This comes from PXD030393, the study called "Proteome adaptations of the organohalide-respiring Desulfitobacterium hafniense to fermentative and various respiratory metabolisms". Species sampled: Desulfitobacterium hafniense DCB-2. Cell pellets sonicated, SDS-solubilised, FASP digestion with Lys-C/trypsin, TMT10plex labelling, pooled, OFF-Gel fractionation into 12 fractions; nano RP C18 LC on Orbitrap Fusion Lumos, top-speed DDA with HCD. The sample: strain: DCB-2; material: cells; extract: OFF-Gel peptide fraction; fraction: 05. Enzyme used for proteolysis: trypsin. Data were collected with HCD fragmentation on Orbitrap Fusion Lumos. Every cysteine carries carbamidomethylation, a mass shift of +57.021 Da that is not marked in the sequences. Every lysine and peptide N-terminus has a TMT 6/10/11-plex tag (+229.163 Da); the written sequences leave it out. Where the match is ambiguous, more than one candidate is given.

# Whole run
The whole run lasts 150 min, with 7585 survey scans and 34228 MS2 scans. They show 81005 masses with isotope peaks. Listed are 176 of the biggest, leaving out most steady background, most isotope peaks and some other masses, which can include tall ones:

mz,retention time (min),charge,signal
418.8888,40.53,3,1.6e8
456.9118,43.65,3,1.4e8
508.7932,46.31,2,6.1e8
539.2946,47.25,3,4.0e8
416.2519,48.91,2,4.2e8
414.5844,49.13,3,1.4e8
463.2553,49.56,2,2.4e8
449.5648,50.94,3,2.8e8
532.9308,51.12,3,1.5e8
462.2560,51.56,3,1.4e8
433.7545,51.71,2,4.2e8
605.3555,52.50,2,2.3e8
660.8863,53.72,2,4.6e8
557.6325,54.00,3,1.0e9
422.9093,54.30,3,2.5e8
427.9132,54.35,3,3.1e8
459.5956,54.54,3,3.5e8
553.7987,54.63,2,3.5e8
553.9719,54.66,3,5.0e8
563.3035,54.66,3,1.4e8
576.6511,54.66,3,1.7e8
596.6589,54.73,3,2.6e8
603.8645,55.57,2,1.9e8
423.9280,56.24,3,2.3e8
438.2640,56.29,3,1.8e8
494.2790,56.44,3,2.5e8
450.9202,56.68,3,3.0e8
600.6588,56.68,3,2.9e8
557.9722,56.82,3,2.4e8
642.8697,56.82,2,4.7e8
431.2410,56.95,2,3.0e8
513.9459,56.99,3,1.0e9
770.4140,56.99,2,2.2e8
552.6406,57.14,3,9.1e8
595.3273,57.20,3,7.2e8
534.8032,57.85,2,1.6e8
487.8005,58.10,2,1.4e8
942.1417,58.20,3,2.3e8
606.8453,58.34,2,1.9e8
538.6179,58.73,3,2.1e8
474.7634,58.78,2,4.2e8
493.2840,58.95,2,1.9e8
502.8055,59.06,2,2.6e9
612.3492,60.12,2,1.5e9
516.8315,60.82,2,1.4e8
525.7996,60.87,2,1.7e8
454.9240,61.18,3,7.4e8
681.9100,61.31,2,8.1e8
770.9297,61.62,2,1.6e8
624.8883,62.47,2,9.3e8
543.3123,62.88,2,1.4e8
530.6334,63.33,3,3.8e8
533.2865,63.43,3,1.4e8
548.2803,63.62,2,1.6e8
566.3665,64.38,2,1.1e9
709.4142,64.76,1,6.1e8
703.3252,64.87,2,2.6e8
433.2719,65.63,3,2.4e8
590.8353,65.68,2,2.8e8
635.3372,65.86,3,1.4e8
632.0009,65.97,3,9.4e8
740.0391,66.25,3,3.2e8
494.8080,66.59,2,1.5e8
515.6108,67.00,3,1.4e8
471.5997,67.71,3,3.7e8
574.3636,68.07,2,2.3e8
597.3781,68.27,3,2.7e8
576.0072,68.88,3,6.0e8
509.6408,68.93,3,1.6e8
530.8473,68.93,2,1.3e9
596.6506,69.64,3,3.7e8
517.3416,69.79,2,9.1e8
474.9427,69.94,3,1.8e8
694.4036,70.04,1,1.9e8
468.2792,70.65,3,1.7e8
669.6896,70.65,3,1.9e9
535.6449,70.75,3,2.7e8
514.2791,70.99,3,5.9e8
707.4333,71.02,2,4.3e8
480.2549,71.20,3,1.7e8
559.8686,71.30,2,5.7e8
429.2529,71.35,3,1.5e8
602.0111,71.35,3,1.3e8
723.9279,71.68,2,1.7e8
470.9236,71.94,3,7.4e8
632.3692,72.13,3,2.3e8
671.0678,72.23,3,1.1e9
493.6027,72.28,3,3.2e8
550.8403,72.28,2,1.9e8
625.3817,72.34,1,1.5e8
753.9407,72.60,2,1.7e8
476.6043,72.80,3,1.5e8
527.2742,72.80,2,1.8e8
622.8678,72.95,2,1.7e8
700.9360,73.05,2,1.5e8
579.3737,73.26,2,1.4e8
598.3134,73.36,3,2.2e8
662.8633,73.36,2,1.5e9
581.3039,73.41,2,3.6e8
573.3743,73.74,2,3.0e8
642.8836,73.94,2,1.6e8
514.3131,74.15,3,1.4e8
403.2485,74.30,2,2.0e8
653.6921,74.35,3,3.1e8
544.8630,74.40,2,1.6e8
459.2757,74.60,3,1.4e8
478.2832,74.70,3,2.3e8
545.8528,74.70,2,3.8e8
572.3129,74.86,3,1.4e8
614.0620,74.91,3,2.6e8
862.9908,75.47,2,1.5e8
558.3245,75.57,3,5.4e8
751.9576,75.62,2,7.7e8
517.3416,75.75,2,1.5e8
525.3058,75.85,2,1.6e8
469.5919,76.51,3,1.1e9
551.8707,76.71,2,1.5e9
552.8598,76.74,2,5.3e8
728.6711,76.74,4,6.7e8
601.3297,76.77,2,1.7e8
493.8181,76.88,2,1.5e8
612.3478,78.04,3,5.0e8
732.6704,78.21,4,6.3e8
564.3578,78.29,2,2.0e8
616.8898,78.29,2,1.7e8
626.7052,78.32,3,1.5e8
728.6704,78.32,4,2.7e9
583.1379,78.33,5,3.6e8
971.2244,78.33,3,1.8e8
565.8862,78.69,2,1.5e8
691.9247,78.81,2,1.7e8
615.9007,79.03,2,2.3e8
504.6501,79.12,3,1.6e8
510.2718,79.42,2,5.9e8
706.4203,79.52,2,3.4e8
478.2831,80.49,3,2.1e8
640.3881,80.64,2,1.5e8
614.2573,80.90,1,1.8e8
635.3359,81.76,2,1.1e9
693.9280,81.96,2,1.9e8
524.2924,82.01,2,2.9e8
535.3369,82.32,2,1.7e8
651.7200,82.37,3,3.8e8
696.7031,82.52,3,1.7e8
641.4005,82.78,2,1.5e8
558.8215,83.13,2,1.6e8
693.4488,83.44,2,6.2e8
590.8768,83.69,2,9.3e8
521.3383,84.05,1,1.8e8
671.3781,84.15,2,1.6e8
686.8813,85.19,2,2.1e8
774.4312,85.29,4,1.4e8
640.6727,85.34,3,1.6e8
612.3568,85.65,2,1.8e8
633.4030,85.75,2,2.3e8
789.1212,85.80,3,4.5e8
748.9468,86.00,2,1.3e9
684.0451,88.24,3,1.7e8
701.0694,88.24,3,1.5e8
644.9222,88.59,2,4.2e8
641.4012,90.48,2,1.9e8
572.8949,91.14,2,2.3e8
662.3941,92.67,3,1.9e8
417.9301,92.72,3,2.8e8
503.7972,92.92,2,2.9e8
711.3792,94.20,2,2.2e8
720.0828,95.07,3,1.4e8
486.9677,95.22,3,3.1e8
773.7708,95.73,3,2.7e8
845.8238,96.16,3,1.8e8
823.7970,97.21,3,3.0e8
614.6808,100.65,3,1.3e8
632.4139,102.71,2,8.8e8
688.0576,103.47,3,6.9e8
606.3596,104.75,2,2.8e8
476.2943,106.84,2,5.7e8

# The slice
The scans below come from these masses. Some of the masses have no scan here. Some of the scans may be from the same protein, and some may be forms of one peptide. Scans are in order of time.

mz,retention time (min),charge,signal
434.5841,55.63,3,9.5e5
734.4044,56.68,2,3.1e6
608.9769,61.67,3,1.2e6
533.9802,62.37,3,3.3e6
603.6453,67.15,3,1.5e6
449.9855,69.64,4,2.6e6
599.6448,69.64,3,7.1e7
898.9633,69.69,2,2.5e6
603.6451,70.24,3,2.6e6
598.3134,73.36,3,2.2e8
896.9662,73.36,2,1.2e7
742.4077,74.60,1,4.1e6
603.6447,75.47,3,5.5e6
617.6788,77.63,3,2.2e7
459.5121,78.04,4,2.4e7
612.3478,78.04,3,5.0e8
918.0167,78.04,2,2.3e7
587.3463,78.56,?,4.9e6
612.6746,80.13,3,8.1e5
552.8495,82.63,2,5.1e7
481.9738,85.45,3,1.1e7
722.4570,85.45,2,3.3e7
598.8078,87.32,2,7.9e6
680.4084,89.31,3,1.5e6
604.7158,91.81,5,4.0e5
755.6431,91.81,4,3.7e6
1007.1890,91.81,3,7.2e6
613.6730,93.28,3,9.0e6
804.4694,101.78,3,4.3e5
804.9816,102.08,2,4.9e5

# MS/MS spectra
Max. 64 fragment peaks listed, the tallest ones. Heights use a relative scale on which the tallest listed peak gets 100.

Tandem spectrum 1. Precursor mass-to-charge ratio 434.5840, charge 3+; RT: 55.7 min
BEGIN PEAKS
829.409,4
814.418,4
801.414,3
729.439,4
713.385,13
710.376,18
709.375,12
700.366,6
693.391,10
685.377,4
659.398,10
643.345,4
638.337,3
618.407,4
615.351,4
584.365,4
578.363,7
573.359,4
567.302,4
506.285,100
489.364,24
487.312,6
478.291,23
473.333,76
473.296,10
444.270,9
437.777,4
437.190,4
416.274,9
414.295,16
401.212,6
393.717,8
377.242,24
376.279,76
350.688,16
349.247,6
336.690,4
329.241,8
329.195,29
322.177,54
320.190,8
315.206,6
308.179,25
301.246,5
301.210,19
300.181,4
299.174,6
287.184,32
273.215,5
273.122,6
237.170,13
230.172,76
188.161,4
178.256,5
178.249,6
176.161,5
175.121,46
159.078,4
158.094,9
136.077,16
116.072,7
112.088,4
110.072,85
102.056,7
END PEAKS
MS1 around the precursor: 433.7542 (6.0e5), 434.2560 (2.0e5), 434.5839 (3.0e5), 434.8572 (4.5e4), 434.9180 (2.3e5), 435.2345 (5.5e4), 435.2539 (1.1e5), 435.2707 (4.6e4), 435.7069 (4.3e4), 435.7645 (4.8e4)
Assignment: FEHGEPK
Estimated confidence: very high
Peak annotations:
ion	m/z
y1+	376.279
y2+	473.333
y2++	237.170
y4+	659.398
b1+	377.242
b2+	506.285
b3+	643.345
b3++	322.177
b4+	700.366
b4++	350.688
b5+	829.409
y3-H2O+	584.365
a1+	349.247
a2+	478.291
a3+	615.351
a5+	801.414
immonium E	102.056
immonium H	110.072
tag ion	230.172

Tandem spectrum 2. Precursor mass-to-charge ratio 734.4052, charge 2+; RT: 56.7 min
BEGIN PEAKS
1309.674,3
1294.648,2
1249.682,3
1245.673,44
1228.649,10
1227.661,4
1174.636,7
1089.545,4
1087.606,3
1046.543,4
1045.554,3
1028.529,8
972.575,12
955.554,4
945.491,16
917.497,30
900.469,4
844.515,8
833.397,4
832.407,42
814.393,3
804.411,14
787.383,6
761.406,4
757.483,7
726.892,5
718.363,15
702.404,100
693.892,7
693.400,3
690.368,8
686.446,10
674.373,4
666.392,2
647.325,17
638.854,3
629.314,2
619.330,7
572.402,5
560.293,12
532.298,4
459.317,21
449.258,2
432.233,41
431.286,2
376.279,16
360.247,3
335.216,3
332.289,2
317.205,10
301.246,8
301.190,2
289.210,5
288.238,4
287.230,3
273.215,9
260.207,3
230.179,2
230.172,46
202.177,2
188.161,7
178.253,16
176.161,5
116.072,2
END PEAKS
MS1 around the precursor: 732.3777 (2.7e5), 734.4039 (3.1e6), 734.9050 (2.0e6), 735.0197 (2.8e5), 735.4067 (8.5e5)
Assignment: SDQSANIM[Oxidation]K
Estimated confidence: very high
Peak annotations:
ion	m/z
y1+	376.279
b1+	317.205
b2+	432.233
b3+	560.293
b4+	647.325
b5+	718.363
b6+	832.407
b7+	945.491
y2-CH4SO+	459.317
y3-CH4SO+	572.402
y4-CH4SO+	686.446
y5-CH4SO+	757.483
y6-CH4SO+	844.515
y7-CH4SO+	972.575
y8-CH4SO+	1087.606
b4-H2O+	629.314
b6-H2O+	814.393
b8-CH4SO+	1028.529
a1+	289.210
a3+	532.298
a4+	619.330
a5+	690.368
a6+	804.411
a7+	917.497
p-CH4SO++	702.404
tag ion	230.172

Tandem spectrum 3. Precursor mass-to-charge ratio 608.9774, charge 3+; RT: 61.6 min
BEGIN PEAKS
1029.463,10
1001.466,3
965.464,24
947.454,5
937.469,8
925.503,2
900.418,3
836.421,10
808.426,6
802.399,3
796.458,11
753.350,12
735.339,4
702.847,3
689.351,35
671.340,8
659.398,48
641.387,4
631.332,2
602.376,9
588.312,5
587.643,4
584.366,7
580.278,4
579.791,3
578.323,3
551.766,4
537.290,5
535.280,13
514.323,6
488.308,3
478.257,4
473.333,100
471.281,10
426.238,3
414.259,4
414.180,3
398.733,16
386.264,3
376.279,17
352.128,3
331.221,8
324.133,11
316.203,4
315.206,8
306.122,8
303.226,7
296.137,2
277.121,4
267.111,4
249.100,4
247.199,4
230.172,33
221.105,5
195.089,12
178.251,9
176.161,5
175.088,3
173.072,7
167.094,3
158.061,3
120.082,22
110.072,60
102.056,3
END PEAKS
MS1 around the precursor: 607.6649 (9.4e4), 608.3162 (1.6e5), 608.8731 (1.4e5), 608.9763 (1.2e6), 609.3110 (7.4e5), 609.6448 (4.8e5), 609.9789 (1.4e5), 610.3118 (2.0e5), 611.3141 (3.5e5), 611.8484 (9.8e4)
Against scan 1, this peptide measures about 523.18 Da heavier. Shared peaks include that scan's y1+, y2+ and y4+. Shifted by that mass: that scan's b1+ to 900.418 (b5+ here), b2+ to 1029.463 (b6+ here).
Assignment: TM[Oxidation]GW[Dioxidation]FEHGEPK
Estimated confidence: high
Peak annotations:
ion	m/z
y1+	376.279
y2+	473.333
y3+	602.376
y4+	659.398
y5+	796.458
y5++	398.733
y6+	925.503
b1+	331.221
b2+	478.257
b3+	535.280
b4+	753.350
b5+	900.418
b6+	1029.463
y3-H2O+	584.366
y4-H2O+	641.387
b2-CH4SO+	414.259
b3-CH4SO+	471.281
b4-CH4SO+	689.351
b4-H2O+	735.339
b5-CH4SO+	836.421
b6-CH4SO+	965.464
a1+	303.226
a6+	1001.466
p-CH4SO+++	587.643
internal-HG-CO	167.094
internal-HG	195.089
internal-EH-H2O	249.100
internal-EH	267.111
internal-FE	277.121
internal-EHG-H2O	306.122
internal-EHG	324.133
internal-FEH	414.180
immonium E	102.056
immonium H	110.072
immonium F	120.082
tag ion	230.172

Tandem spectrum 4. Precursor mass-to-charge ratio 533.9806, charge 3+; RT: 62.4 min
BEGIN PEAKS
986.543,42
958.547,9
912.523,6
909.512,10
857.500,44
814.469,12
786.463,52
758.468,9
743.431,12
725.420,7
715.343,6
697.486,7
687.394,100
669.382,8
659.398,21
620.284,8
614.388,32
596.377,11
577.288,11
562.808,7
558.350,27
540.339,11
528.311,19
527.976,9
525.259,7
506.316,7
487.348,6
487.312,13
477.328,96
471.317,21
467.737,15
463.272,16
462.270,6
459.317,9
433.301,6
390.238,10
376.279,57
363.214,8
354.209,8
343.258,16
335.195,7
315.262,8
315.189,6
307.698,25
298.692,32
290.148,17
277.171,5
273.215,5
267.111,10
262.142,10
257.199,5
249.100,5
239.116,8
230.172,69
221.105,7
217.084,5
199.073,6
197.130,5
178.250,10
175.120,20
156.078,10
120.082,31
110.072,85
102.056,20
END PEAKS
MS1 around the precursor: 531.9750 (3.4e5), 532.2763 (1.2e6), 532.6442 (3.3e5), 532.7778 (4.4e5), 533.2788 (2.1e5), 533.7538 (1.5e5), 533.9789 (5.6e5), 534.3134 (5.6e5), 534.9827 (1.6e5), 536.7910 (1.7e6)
Assignment: IQSEVAEHTK
Estimated confidence: very high
Peak annotations:
ion	m/z
y1+	376.279
y2+	477.328
y3+	614.388
y3++	307.698
y4+	743.431
y5+	814.469
b1+	343.258
b2+	471.317
b3+	558.350
b4+	687.394
b5+	786.463
b6+	857.500
b7+	986.543
y2-H2O+	459.317
y3-H2O+	596.377
y3-H2O++	298.692
y4-H2O+	725.420
y4-H2O++	363.214
b3-H2O+	540.339
b4-H2O+	669.382
a1+	315.262
a4+	659.398
a5+	758.468
a7+	958.547
p-H2O+++	527.976
internal-SE-H2O	199.073
internal-SE	217.084
internal-HT-H2O	221.105
internal-HT	239.116
internal-EH-H2O	249.100
internal-EH	267.111
immonium E	102.056
immonium H	110.072
tag ion	230.172

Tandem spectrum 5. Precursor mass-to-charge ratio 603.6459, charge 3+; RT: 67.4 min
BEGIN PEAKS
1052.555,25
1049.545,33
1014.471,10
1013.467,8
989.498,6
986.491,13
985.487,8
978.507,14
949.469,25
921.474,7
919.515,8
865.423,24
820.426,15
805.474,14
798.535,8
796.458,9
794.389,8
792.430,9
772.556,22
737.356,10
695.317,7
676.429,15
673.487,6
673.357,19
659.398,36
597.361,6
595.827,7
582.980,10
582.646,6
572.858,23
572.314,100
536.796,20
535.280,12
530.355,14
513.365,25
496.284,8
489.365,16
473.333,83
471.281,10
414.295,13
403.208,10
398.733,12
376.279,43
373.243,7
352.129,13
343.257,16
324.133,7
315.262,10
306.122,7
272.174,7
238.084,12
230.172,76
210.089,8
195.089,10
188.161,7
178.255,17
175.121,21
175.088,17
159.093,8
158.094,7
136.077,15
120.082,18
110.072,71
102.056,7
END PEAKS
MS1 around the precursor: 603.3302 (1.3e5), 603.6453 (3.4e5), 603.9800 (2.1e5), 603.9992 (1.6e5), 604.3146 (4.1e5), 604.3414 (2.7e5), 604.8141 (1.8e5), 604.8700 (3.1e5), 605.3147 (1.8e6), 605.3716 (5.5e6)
Relative to scan 3, this peptide measures about 15.99 Da lighter. The peaks in common include that scan's b3+, y1+, y2+, y4+, y5+ and y5++. Shifted by that mass: scan 3's b4+ to 737.356, b6+ to 1013.467.
Assignment: TM[Oxidation]GW[Oxidation]FEHGEPK
Estimated confidence: high
Peak annotations:
ion	m/z
y1+	376.279
y2+	473.333
y4+	659.398
y5+	796.458
y5++	398.733
y7++	536.796
b3+	535.280
b4+	737.356
b6+	1013.467
b3-CH4SO+	471.281
b4-CH4SO+	673.357
b5-CH4SO+	820.426
b6-CH4SO+	949.469
internal-EHG-H2O	306.122
internal-EHG	324.133
immonium E	102.056
immonium H	110.072
immonium F	120.082
immonium W	159.093
tag ion	230.172
b6+ isotope	1014.471

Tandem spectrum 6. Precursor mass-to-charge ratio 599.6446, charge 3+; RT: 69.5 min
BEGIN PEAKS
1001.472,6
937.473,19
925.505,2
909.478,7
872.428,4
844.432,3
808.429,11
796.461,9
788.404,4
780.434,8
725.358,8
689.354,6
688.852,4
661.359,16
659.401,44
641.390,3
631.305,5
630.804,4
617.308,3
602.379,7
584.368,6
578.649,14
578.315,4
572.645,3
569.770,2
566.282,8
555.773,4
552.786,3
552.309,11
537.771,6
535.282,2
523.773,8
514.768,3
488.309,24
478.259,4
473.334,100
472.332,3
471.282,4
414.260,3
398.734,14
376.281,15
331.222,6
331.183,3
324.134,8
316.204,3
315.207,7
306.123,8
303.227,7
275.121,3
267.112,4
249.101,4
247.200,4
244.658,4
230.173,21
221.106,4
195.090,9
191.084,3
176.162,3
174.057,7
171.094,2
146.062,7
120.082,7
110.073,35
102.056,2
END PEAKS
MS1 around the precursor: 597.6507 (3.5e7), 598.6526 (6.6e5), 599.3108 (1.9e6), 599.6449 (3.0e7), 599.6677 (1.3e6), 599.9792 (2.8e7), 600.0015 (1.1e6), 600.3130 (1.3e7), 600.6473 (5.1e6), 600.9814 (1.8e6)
Relative to scan 5, the neutral mass is about 12.00 Da lighter. Shared peaks include scan 5's b3+, y1+, y2+, y4+, y5+ and y5++. Shifted by that mass: scan 5's b4+ to 725.358, b6+ to 1001.472.
Assignment: TM[Oxidation]GW[Trp->Kynurenin]FEHGEPK
Estimated confidence: high
Peak annotations:
ion	m/z
y1+	376.281
y2+	473.334
y3+	602.379
y4+	659.401
y5+	796.461
y5++	398.734
y6+	925.505
b1+	331.222
b2+	478.259
b3+	535.282
b4+	725.358
b5+	872.428
b6+	1001.472
b7++	569.770
y3-H2O+	584.368
y4-H2O+	641.390
b2-CH4SO+	414.260
b3-CH4SO+	471.282
b4-CH4SO+	661.359
b5-CH4SO+	808.429
b6-CH4SO+	937.473
a1+	303.227
a5+	844.432
p-CH4SO+++	578.315
internal-HG	195.090
internal-EH-H2O	249.101
internal-EH	267.112
internal-EHG-H2O	306.123
internal-EHG	324.134
immonium E	102.056
immonium H	110.073
immonium F	120.082
tag ion	230.173

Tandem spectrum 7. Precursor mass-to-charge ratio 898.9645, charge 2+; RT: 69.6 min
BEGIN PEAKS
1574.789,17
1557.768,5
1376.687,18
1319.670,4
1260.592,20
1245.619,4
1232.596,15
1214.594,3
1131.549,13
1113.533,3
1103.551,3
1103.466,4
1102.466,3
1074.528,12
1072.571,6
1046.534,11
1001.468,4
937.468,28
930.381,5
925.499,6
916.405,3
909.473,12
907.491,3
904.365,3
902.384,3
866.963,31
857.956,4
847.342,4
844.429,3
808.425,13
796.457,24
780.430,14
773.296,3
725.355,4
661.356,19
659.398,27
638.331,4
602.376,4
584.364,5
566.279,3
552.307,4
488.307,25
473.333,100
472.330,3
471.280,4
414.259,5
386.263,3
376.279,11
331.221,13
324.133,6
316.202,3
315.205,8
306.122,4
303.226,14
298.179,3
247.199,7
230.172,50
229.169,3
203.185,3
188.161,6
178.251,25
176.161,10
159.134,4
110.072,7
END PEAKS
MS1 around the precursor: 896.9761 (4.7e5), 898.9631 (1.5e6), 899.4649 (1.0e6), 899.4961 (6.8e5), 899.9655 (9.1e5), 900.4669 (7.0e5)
The same neutral mass as scan 6, at another charge and at about the same time. Recurring here: that scan's b4+, b6+, y1+, y2+, y3+, y4+, y5+ and y6+.
Assignment: TM[Oxidation]GW[Trp->Kynurenin]FEHGEPK
Estimated confidence: high
Peak annotations:
ion	m/z
y1+	376.279
y2+	473.333
y3+	602.376
y4+	659.398
y5+	796.457
y6+	925.499
y7+	1072.571
y9+	1319.670
b1+	331.221
b4+	725.355
b6+	1001.468
y3-H2O+	584.364
y6-H2O+	907.491
y8-NH3+	1245.619
b2-CH4SO+	414.259
b3-CH4SO+	471.280
b4-CH4SO+	661.356
b5-CH4SO+	808.425
b6-CH4SO+	937.468
b7-CH4SO+	1074.528
b8-CH4SO+	1131.549
b9-CH4SO+	1260.592
a1+	303.226
p-CH4SO++	866.963
internal-EHG-H2O	306.122
internal-EHG	324.133
immonium H	110.072
tag ion	230.172

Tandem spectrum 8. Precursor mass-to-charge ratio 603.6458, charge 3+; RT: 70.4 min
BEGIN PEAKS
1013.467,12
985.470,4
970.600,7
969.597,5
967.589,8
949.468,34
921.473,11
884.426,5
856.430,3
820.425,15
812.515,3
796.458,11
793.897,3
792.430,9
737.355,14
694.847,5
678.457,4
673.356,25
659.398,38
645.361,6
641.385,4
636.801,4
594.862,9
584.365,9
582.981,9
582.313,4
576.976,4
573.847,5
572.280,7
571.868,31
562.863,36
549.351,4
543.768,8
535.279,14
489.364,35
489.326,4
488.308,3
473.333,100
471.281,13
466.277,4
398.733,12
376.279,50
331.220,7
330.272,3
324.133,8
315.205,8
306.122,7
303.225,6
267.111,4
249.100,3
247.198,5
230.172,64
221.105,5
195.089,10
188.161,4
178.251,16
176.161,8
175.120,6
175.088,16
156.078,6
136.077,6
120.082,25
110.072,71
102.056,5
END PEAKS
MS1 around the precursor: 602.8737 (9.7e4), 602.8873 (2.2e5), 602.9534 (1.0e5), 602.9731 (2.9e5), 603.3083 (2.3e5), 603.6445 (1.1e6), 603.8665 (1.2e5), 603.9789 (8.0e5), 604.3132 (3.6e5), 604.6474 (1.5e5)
The same precursor as scan 5, but 3 min later. Shared peaks include scan 5's b3+, b4+, b6+, y1+, y2+, y4+, y5+ and y5++.
Assignment: TM[Oxidation]GW[Oxidation]FEHGEPK
Estimated confidence: high
Peak annotations:
ion	m/z
y1+	376.279
y2+	473.333
y4+	659.398
y5+	796.458
y5++	398.733
b1+	331.220
b3+	535.279
b4+	737.355
b5+	884.426
b6+	1013.467
y3-H2O+	584.365
y4-H2O+	641.385
b3-CH4SO+	471.281
b4-CH4SO+	673.356
b5-CH4SO+	820.425
b6-CH4SO+	949.468
a1+	303.225
a5+	856.430
a6+	985.470
p-CH4SO+++	582.313
internal-HG	195.089
internal-EH-H2O	249.100
internal-EH	267.111
internal-EHG-H2O	306.122
internal-EHG	324.133
immonium E	102.056
immonium H	110.072
immonium F	120.082
tag ion	230.172

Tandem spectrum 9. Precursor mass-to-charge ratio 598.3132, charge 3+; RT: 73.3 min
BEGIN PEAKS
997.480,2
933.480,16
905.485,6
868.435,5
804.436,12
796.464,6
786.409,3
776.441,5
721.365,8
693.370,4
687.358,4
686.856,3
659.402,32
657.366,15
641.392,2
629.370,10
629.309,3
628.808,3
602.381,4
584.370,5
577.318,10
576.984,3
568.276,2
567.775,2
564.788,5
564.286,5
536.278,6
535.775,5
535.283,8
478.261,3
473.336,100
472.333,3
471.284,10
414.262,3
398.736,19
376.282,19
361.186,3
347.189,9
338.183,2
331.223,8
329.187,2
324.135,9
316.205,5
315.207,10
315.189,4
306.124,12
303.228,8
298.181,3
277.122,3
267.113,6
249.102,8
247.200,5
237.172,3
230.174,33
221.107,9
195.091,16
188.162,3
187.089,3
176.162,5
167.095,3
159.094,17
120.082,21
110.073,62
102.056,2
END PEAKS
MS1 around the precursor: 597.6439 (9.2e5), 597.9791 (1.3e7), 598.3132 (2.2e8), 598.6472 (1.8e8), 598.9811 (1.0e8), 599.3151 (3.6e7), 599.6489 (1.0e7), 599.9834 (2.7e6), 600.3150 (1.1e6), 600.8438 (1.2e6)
Compared with scan 8, this peptide measures about 16.00 Da lighter. Shared peaks include that scan's b1+, b3+, y1+, y2+, y4+, y5+ and y5++. Moved by the same mass: scan 8's b4+ to 721.365, b5+ to 868.435, b6+ to 997.480.
Assignment: TM[Oxidation]GWFEHGEPK
Estimated confidence: very high
Peak annotations:
ion	m/z
y1+	376.282
y2+	473.336
y2++	237.172
y3+	602.381
y4+	659.402
y5+	796.464
y5++	398.736
b1+	331.223
b2+	478.261
b3+	535.283
b4+	721.365
b5+	868.435
b6+	997.480
b7++	567.775
y3-H2O+	584.370
y4-H2O+	641.392
b2-CH4SO+	414.262
b3-CH4SO+	471.284
b4-CH4SO+	657.366
b5-CH4SO+	804.436
b6-CH4SO+	933.480
a1+	303.228
a4+	693.370
p-CH4SO+++	576.984
internal-HG-CO	167.095
internal-HG	195.091
internal-EH-H2O	249.102
internal-EH	267.113
internal-FE	277.122
internal-EHG-H2O	306.124
internal-EHG	324.135
immonium E	102.056
immonium H	110.073
immonium F	120.082
immonium W	159.094
tag ion	230.174
b7++ isotope	568.276

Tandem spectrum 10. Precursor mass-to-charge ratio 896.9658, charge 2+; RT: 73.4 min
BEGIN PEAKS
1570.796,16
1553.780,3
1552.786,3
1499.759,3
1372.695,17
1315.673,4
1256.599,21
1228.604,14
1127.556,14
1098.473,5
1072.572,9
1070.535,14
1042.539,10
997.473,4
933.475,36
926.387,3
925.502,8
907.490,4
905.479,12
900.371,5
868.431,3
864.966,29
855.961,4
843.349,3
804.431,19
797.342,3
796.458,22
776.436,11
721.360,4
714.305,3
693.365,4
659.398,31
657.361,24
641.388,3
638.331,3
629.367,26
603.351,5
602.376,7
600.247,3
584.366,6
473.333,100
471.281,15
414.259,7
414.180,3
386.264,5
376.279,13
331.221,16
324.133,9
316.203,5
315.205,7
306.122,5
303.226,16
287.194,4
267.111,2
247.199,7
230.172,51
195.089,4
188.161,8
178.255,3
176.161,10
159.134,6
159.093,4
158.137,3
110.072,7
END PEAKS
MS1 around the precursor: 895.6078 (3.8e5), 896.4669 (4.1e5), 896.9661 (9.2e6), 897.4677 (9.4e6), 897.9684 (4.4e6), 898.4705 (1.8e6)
Same neutral mass as scan 9, in a different charge state and at about the same time. Recurring here: scan 9's b4+, b5+, b6+, y1+, y2+, y3+, y4+ and y5+.
Assignment: TM[Oxidation]GWFEHGEPK
Estimated confidence: very high
Peak annotations:
ion	m/z
y1+	376.279
y2+	473.333
y3+	602.376
y4+	659.398
y5+	796.458
y6+	925.502
y7+	1072.572
y9+	1315.673
b1+	331.221
b4+	721.360
b5+	868.431
b6+	997.473
y3-H2O+	584.366
y4-H2O+	641.388
y6-H2O+	907.490
b2-CH4SO+	414.259
b3-CH4SO+	471.281
b4-CH4SO+	657.361
b5-CH4SO+	804.431
b6-CH4SO+	933.475
b7-CH4SO+	1070.535
b8-CH4SO+	1127.556
b9-CH4SO+	1256.599
a1+	303.226
a4+	693.365
p-CH4SO++	864.966
internal-EHG-H2O	306.122
internal-EHG	324.133
internal-FEH	414.180
immonium H	110.072
immonium W	159.093
tag ion	230.172

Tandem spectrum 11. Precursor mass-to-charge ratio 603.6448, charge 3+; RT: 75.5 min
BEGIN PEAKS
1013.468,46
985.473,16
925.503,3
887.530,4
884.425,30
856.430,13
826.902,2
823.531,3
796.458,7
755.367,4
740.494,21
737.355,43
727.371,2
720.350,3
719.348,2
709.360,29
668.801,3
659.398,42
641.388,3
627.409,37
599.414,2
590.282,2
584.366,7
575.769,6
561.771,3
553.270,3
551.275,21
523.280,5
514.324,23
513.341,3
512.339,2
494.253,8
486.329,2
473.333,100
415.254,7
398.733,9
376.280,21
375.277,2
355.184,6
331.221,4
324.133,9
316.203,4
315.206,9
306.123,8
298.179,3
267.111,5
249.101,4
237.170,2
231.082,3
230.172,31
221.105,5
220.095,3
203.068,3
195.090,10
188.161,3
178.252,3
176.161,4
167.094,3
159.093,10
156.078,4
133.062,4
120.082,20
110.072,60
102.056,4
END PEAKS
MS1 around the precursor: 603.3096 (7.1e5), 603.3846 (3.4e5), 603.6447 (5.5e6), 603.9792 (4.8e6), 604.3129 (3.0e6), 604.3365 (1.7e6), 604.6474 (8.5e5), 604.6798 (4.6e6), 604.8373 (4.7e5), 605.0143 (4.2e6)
Relative to scan 3, the neutral mass is about 16.00 Da lighter. Recurring here: that scan's b1+, y1+, y2+, y4+, y5+, y5++ and y6+. Moved by the same mass: that scan's b4+ to 737.355, b5+ to 884.425, b6+ to 1013.468.
Assignment: TM[Dioxidation]GWFEHGEPK
Estimated confidence: high
Peak annotations:
ion	m/z
y1+	376.280
y2+	473.333
y2++	237.170
y4+	659.398
y5+	796.458
y5++	398.733
y6+	925.503
b1+	331.221
b2+	494.253
b3+	551.275
b4+	737.355
b5+	884.425
b6+	1013.468
b7++	575.769
b9++	668.801
y3-H2O+	584.366
y4-H2O+	641.388
b4-H2O+	719.348
a3+	523.280
a4+	709.360
a5+	856.430
a6+	985.473
internal-HG-CO	167.094
internal-HG	195.090
internal-EH-H2O	249.101
internal-EH	267.111
internal-EHG-H2O	306.123
internal-EHG	324.133
immonium E	102.056
immonium H	110.072
immonium F	120.082
immonium W	159.093
tag ion	230.172

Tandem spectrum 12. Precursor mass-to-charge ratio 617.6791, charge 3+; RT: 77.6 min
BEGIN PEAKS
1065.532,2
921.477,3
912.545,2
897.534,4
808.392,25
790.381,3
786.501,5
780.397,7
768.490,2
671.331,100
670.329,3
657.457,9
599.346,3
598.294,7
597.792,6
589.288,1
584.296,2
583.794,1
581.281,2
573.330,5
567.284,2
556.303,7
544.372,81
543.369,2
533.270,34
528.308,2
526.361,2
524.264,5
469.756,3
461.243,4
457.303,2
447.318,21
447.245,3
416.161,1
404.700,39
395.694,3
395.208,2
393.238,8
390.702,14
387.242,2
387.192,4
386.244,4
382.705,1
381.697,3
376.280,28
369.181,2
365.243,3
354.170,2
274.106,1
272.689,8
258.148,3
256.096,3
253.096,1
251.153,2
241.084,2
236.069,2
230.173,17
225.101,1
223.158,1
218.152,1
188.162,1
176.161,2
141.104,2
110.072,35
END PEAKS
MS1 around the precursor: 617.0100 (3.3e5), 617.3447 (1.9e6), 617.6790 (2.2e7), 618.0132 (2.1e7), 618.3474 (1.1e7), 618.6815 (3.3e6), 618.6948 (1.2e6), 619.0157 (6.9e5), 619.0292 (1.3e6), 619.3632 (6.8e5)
Assignment: not identified

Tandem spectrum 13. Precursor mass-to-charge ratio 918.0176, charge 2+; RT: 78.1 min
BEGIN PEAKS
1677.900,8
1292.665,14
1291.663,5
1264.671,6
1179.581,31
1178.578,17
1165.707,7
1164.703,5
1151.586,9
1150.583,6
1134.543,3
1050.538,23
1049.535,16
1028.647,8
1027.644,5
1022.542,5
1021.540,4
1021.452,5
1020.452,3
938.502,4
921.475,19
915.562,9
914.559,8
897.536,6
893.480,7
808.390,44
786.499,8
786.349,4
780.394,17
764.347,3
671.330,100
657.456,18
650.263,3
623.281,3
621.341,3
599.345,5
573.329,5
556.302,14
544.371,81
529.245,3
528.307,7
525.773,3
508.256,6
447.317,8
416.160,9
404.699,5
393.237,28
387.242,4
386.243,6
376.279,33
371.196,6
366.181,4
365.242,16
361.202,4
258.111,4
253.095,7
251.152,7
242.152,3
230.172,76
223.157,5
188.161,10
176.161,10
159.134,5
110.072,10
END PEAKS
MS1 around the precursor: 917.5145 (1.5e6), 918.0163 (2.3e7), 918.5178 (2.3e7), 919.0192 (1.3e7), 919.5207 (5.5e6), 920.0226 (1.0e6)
Assignment: YYDHLQELPAK
Estimated confidence: very high
Peak annotations:
ion	m/z
y1+	376.279
y2+	447.317
y3+	544.371
y4+	657.456
y5+	786.499
y6+	914.559
y7+	1027.644
y8+	1164.703
b1+	393.237
b2+	556.302
b3+	671.330
b4+	808.390
b5+	921.475
b6+	1049.535
b7+	1178.578
b8+	1291.663
y6-NH3+	897.536
a1+	365.242
a2+	528.307
a4+	780.394
a5+	893.480
a6+	1021.540
a7+	1150.583
internal-HL-CO	223.157
internal-LQ	242.152
internal-HL	251.152
internal-DH	253.095
internal-QE	258.111
internal-DHL	366.181
internal-LQE	371.196
internal-YDH	416.160
internal-HLQE	508.256
internal-YDHL	529.245
immonium H	110.072
tag ion	230.172
y6+ isotope	915.562
a6+ isotope	1022.542

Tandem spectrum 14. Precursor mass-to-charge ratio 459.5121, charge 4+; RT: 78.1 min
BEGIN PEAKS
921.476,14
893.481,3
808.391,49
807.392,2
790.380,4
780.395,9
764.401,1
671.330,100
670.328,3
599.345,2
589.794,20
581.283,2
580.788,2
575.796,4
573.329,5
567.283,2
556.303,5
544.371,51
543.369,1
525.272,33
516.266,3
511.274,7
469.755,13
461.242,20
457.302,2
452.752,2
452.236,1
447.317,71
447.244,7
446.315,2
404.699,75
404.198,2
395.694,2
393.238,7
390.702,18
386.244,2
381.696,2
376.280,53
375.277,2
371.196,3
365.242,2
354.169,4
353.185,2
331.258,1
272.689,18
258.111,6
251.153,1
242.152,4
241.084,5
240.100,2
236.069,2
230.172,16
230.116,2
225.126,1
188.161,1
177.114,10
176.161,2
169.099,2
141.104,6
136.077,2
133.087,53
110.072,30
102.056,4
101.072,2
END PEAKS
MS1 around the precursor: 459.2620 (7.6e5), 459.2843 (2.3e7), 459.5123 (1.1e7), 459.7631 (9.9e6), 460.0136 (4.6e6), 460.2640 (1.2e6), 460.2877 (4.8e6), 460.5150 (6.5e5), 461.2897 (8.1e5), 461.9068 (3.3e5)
Same neutral mass as scan 13, at another charge and at about the same time. Recurring here: that scan's b1+, b2+, b3+, b4+, b5+, y1+, y2+ and y3+.
Assignment: YYDHLQELPAK
Estimated confidence: very high
Peak annotations:
ion	m/z
y1+	376.280
y2+	447.317
y3+	544.371
y3++	272.689
b1+	393.238
b2+	556.303
b3+	671.330
b4+	808.391
b4++	404.699
b5+	921.476
b5++	461.242
b6++	525.272
b7++	589.794
b4-H2O+	790.380
b4-H2O++	395.694
b5-H2O++	452.236
b6-H2O++	516.266
b7-H2O++	580.788
b7-NH3++	581.283
a1+	365.242
a4+	780.395
a5+	893.481
internal-PA-CO	141.104
internal-PA	169.099
internal-QE-CO	230.116
internal-QE-H2O	240.100
internal-LQ	242.152
internal-HL	251.153
internal-QE	258.111
internal-LQE-H2O	353.185
internal-LQE	371.196
immonium Q	101.072
immonium E	102.056
immonium H	110.072
immonium Y	136.077
tag ion	230.172

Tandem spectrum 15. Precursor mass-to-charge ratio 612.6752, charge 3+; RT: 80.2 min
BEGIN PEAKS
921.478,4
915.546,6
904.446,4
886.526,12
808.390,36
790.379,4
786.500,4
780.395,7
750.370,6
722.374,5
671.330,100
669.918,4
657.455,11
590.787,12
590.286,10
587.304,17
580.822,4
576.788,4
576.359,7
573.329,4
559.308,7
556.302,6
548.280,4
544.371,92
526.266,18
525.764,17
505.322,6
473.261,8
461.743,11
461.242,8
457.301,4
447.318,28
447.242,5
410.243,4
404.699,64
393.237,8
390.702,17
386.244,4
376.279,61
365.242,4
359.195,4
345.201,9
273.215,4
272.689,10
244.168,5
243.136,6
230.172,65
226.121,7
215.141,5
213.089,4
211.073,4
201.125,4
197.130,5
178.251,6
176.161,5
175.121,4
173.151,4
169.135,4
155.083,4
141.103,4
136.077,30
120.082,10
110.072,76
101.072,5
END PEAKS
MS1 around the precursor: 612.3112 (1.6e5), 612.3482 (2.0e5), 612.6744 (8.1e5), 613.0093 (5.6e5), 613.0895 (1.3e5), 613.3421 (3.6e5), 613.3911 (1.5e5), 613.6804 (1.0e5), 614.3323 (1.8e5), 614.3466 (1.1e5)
Relative to scan 13, the neutral mass is about 0.98 Da heavier. Recurring here: that scan's b3+, b4+, b5+, y1+, y2+, y3+, y4+ and y5+. Shifted by that mass: scan 13's y6+ to 915.546.
Assignment: YYDHLQ[Deamidated]ELPAK
Estimated confidence: very high
Peak annotations:
ion	m/z
y1+	376.279
y2+	447.318
y3+	544.371
y3++	272.689
y4+	657.455
y5+	786.500
y6+	915.546
b1+	393.237
b2+	556.302
b3+	671.330
b4+	808.390
b4++	404.699
b5+	921.478
b5++	461.242
b6++	525.764
b7++	590.286
b4-H2O+	790.379
a1+	365.242
a4+	780.395
internal-LQ[Deamidated]-CO	215.141
internal-LQ[Deamidated]	243.136
immonium H	110.072
immonium Y	136.077
tag ion	230.172
b6++ isotope	526.266
b7++ isotope	590.787

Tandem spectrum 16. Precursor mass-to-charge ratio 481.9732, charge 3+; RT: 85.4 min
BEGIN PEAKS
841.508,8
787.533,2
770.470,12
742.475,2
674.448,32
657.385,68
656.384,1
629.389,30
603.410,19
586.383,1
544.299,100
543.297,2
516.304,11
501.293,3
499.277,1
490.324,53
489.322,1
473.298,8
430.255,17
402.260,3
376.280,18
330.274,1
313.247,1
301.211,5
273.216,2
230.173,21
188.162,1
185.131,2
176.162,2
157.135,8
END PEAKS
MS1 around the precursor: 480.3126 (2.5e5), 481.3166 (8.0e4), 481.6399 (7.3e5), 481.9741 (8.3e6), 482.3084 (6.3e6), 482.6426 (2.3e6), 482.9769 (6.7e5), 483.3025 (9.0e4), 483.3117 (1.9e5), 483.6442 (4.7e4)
Assignment: AENIIAINK
Estimated confidence: very high
Peak annotations:
ion	m/z
y1+	376.280
y2+	490.324
y3+	603.410
y4+	674.448
y5+	787.533
b1+	301.211
b2+	430.255
b3+	544.299
b4+	657.385
b5+	770.470
b6+	841.508
y2-NH3+	473.298
y3-NH3+	586.383
a1+	273.216
a2+	402.260
a3+	516.304
a4+	629.389
a5+	742.475
internal-IA-CO	157.135
internal-IA	185.131
tag ion	230.173

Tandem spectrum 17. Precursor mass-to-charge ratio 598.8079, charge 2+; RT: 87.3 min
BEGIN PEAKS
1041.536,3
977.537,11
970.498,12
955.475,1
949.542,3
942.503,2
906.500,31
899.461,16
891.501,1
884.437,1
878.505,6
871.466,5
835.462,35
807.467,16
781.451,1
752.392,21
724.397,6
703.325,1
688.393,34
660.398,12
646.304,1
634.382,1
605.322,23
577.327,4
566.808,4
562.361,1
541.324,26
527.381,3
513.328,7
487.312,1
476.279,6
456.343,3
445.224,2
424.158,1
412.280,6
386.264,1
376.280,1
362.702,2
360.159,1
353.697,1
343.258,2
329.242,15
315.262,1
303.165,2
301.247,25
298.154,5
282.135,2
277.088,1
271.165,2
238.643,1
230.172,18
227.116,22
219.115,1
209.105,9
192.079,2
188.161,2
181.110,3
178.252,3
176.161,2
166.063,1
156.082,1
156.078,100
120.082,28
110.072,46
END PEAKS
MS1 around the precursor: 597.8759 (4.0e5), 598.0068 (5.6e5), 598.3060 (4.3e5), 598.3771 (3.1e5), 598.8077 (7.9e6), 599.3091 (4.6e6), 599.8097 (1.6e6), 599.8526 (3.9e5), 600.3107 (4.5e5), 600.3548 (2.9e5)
Assignment: VM[Oxidation]EFFAAH
Estimated confidence: very high
Peak annotations:
ion	m/z
y1+	156.078
y2+	227.116
y3+	298.154
y4+	445.224
b1+	329.242
b2+	476.279
b3+	605.322
b4+	752.392
b5+	899.461
b6+	970.498
b7+	1041.536
y2-H2O+	209.105
y6-H2O+	703.325
b2-CH4SO+	412.280
b3-CH4SO+	541.324
b4-CH4SO+	688.393
b5-CH4SO+	835.462
b6-CH4SO+	906.500
b7-CH4SO+	977.537
a1+	301.247
a3+	577.327
a4+	724.397
a5+	871.466
a6+	942.503
p-CH4SO++	566.808
internal-FA	219.115
internal-M[Oxidation]E	277.088
internal-M[Oxidation]EF	424.158
immonium H	110.072
immonium F	120.082
tag ion	230.172

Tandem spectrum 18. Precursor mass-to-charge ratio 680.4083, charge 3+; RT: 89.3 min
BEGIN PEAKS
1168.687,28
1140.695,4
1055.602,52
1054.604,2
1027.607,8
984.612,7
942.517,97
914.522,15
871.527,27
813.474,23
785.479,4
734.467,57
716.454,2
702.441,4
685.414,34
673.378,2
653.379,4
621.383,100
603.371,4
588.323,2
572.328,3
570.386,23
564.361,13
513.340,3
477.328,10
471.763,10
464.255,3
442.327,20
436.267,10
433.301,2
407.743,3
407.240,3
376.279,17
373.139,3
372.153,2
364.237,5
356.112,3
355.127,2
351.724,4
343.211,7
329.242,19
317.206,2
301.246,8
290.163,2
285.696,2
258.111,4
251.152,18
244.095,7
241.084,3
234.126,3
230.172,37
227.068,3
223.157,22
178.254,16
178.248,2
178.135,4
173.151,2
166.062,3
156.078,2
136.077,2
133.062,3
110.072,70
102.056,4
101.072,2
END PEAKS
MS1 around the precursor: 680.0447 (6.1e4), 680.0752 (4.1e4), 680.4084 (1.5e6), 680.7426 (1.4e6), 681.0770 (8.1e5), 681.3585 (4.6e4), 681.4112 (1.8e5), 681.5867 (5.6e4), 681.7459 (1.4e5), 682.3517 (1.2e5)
Assignment: VLQDQEIIHIGSTK
Estimated confidence: very high
Peak annotations:
ion	m/z
y1+	376.279
y2+	477.328
y3+	564.361
y4+	621.383
y5+	734.467
y6+	871.527
y6++	436.267
y7+	984.612
b1+	329.242
b2+	442.327
b3+	570.386
b4+	685.414
b5+	813.474
b6+	942.517
b7+	1055.602
b8+	1168.687
b9++	653.379
y4-H2O+	603.371
y5-H2O+	716.454
a1+	301.246
a5+	785.479
a6+	914.522
a7+	1027.607
a8+	1140.695
internal-IH-CO	223.157
internal-QD	244.095
internal-IH	251.152
internal-QE	258.111
internal-DQE-H2O	355.127
internal-IIH	364.237
internal-QDQ	372.153
internal-DQE	373.139
immonium Q	101.072
immonium E	102.056
immonium H	110.072
tag ion	230.172

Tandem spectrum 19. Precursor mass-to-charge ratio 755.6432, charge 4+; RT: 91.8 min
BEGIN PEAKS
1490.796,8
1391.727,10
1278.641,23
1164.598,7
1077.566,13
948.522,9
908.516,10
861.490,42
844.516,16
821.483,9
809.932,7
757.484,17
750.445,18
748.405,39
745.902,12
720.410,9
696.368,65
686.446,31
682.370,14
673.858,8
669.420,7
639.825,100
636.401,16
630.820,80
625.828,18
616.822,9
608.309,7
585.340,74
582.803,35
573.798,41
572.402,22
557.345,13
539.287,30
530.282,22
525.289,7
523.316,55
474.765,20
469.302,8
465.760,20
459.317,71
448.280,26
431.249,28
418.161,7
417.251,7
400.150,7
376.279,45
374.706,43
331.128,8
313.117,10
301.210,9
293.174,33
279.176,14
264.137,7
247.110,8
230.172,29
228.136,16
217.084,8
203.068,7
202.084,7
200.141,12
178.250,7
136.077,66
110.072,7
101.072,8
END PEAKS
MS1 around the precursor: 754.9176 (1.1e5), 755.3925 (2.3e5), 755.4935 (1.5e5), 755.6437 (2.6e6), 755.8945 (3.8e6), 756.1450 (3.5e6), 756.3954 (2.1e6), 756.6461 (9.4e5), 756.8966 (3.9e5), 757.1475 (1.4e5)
Assignment: AFHYLSESNIVQYSDQSANIM[Oxidation]K
Estimated confidence: very high
Peak annotations:
ion	m/z
y1+	376.279
y2+	523.316
y3+	636.401
y4+	750.445
y5+	821.483
y6+	908.516
b1+	301.210
b2+	448.280
b3+	585.340
b3++	293.174
b4+	748.405
b4++	374.706
b5+	861.490
b5++	431.249
b6+	948.522
b6++	474.765
b7+	1077.566
b7++	539.287
b8+	1164.598
b8++	582.803
b9+	1278.641
b9++	639.825
b10+	1391.727
b10++	696.368
b11+	1490.796
b11++	745.902
b12++	809.932
y2-CH4SO+	459.317
y3-CH4SO+	572.402
y4-CH4SO+	686.446
y5-CH4SO+	757.484
y6-CH4SO+	844.516
b6-H2O++	465.760
b7-H2O++	530.282
b8-H2O++	573.798
b9-H2O++	630.820
a3+	557.345
a4+	720.410
internal-NI-CO	200.141
internal-SN	202.084
internal-SD	203.068
internal-SE	217.084
internal-NI	228.136
internal-ESN-H2O	313.117
internal-ESN	331.128
internal-SESN	418.161
immonium Q	101.072
immonium H	110.072
immonium Y	136.077
tag ion	230.172

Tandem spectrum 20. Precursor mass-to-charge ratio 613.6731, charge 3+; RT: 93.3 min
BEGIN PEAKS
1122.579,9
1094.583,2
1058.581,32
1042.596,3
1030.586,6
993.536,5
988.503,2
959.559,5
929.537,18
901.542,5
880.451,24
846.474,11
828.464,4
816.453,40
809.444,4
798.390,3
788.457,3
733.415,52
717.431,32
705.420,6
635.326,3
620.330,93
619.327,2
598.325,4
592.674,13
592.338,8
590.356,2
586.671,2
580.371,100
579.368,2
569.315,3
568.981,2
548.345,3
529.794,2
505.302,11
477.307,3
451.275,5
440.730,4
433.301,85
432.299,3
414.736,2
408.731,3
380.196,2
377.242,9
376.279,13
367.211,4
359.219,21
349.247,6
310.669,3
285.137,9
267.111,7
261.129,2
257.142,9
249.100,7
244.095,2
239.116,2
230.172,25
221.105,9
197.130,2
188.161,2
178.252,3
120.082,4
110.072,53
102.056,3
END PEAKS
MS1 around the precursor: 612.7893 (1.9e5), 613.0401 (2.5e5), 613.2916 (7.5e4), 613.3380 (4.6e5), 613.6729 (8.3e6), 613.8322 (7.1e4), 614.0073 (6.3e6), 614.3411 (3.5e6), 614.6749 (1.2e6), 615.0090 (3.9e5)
Assignment: FQDLM[Oxidation]LEHFGK
Estimated confidence: very high
Peak annotations:
ion	m/z
y1+	376.279
y2+	433.301
y3+	580.371
y4+	717.431
y4++	359.219
y5+	846.474
y6+	959.559
b1+	377.242
b2+	505.302
b3+	620.330
b4+	733.415
b5+	880.451
b6+	993.536
b7+	1122.579
y5-H2O+	828.464
y5-H2O++	414.736
y7-CH4SO+	1042.596
b5-CH4SO+	816.453
b6-CH4SO+	929.537
b7-CH4SO+	1058.581
a1+	349.247
a2+	477.307
a3+	592.338
a4+	705.420
a7+	1094.583
internal-EH-CO	239.116
internal-QD	244.095
internal-EH-H2O	249.100
internal-HF-CO	257.142
internal-LM[Oxidation]	261.129
internal-EH	267.111
internal-HF	285.137
internal-LEH	380.196
immonium E	102.056
immonium H	110.072
immonium F	120.082
tag ion	230.172

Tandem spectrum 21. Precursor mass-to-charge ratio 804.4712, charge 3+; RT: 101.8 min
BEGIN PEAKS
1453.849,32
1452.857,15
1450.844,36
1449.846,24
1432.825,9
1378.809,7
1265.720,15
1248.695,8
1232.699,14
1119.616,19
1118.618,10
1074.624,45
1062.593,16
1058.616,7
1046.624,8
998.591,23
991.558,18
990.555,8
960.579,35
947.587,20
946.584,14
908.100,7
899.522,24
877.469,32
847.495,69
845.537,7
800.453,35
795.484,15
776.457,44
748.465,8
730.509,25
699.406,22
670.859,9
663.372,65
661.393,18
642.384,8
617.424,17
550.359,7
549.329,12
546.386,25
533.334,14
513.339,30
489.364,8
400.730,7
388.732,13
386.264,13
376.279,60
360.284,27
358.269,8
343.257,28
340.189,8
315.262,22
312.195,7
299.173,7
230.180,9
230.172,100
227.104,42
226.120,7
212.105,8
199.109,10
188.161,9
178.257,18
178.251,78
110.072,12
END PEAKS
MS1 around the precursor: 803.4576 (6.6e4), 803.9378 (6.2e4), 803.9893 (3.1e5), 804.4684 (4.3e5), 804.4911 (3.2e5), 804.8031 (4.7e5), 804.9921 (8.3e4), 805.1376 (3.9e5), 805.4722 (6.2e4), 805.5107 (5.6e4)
Assignment: GVYNLALNPEIVVTGEHK
Estimated confidence: very high
Peak annotations:
ion	m/z
y1+	376.279
y2+	513.339
y3+	642.384
y4+	699.406
y5+	800.453
y5++	400.730
y6+	899.522
y7+	998.591
b2+	386.264
b3+	549.329
b4+	663.372
b5+	776.457
b6+	847.495
b7+	960.579
b8+	1074.624
a2+	358.269
a5+	748.465
a8+	1046.624
internal-NLA	299.173
internal-PEI	340.189
immonium H	110.072
tag ion	230.172

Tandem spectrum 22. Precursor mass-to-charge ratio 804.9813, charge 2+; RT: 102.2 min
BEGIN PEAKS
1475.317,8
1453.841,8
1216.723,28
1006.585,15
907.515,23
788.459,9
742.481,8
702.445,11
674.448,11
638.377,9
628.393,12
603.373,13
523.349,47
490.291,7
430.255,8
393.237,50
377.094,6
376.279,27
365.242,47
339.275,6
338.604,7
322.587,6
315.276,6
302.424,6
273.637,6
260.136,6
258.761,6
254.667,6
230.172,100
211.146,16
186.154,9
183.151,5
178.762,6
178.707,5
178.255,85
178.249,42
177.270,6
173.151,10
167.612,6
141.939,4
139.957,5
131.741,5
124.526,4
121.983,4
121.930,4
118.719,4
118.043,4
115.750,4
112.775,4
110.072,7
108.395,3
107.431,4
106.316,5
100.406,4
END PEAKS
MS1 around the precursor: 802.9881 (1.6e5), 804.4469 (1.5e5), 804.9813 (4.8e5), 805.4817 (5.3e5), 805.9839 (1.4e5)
Assignment: YPLVTPADFK
Estimated confidence: very high
Peak annotations:
ion	m/z
y1+	376.279
y2+	523.349
y3+	638.377
y6+	907.515
y7+	1006.585
y9+	1216.723
b1+	393.237
b2+	490.291
b3+	603.373
b4+	702.445
y5-H2O+	788.459
a1+	365.242
a4+	674.448
tag ion	230.172

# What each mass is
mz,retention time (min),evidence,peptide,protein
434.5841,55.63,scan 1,FEHGEPK,Uroporphyrinogen decarboxylase (URO-D) domain-containing protein (B8FVZ9)
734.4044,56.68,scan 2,SDQSANIM[Oxidation]K,Uroporphyrinogen decarboxylase (URO-D) domain-containing protein (B8FVZ9)
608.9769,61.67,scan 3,TM[Oxidation]GW[Dioxidation]FEHGEPK,Uroporphyrinogen decarboxylase (URO-D) domain-containing protein (B8FVZ9)
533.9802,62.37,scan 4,IQSEVAEHTK,trpS
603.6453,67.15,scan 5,TM[Oxidation]GW[Oxidation]FEHGEPK,Uroporphyrinogen decarboxylase (URO-D) domain-containing protein (B8FVZ9)
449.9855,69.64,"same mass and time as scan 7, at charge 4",TM[Oxidation]GW[Trp->Kynurenin]FEHGEPK,Uroporphyrinogen decarboxylase (URO-D) domain-containing protein (B8FVZ9)
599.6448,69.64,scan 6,TM[Oxidation]GW[Trp->Kynurenin]FEHGEPK,Uroporphyrinogen decarboxylase (URO-D) domain-containing protein (B8FVZ9)
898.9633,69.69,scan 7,TM[Oxidation]GW[Trp->Kynurenin]FEHGEPK,Uroporphyrinogen decarboxylase (URO-D) domain-containing protein (B8FVZ9)
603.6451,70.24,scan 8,TM[Oxidation]GW[Oxidation]FEHGEPK,Uroporphyrinogen decarboxylase (URO-D) domain-containing protein (B8FVZ9)
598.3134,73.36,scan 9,TM[Oxidation]GWFEHGEPK,Uroporphyrinogen decarboxylase (URO-D) domain-containing protein (B8FVZ9)
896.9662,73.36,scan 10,TM[Oxidation]GWFEHGEPK,Uroporphyrinogen decarboxylase (URO-D) domain-containing protein (B8FVZ9)
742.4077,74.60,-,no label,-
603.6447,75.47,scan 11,TM[Dioxidation]GWFEHGEPK,Uroporphyrinogen decarboxylase (URO-D) domain-containing protein (B8FVZ9)
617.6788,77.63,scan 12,no label,-
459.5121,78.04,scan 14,YYDHLQELPAK,Uroporphyrinogen decarboxylase (URO-D) domain-containing protein (B8FVZ9)
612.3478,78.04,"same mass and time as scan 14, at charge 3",YYDHLQELPAK,Uroporphyrinogen decarboxylase (URO-D) domain-containing protein (B8FVZ9)
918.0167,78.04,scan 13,YYDHLQELPAK,Uroporphyrinogen decarboxylase (URO-D) domain-containing protein (B8FVZ9)
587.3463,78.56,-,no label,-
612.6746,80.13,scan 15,YYDHLQ[Deamidated]ELPAK,Uroporphyrinogen decarboxylase (URO-D) domain-containing protein (B8FVZ9)
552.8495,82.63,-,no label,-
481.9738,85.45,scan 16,AENIIAINK,Uroporphyrinogen decarboxylase (URO-D) domain-containing protein (B8FVZ9)
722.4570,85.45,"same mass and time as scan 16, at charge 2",AENIIAINK,Uroporphyrinogen decarboxylase (URO-D) domain-containing protein (B8FVZ9)
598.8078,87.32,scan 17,VM[Oxidation]EFFAAH,Uroporphyrinogen decarboxylase (URO-D) domain-containing protein (B8FVZ9)
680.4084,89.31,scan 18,VLQDQEIIHIGSTK,HTH-type transcriptional regulatory protein TyrR (B8G1Q9)
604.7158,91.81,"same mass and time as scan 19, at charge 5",AFHYLSESNIVQYSDQSANIM[Oxidation]K,Uroporphyrinogen decarboxylase (URO-D) domain-containing protein (B8FVZ9)
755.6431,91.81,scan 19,AFHYLSESNIVQYSDQSANIM[Oxidation]K,Uroporphyrinogen decarboxylase (URO-D) domain-containing protein (B8FVZ9)
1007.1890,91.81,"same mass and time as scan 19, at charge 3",AFHYLSESNIVQYSDQSANIM[Oxidation]K,Uroporphyrinogen decarboxylase (URO-D) domain-containing protein (B8FVZ9)
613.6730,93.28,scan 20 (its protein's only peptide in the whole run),FQDLM[Oxidation]LEHFGK,Uncharacterized protein (B8FP11) (rests on one peptide)
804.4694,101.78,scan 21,GVYNLALNPEIVVTGEHK,HTH-type transcriptional regulatory protein TyrR (B8G1Q9)
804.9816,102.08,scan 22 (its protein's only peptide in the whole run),YPLVTPADFK,"TRAP dicarboxylate transporter, DctP subunit (B8FZQ3) (rests on one peptide)"

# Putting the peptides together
- Scans 1, 2, 3, 5, 6, 7, 8, 9, 10, 11, 13, 14, 15, 16, 17 and 19: 7 peptides of Uroporphyrinogen decarboxylase (URO-D) domain-containing protein (Dhaf_0721, B8FVZ9). These scans cover residues 89-110, 268-275, 290-300, 302-312 and 374-382 of its 391 residues.
- Scans 18 and 21: 2 peptides of HTH-type transcriptional regulatory protein TyrR (Dhaf_0365, B8G1Q9). These scans cover residues 65-82 and 270-283 of its 464 residues.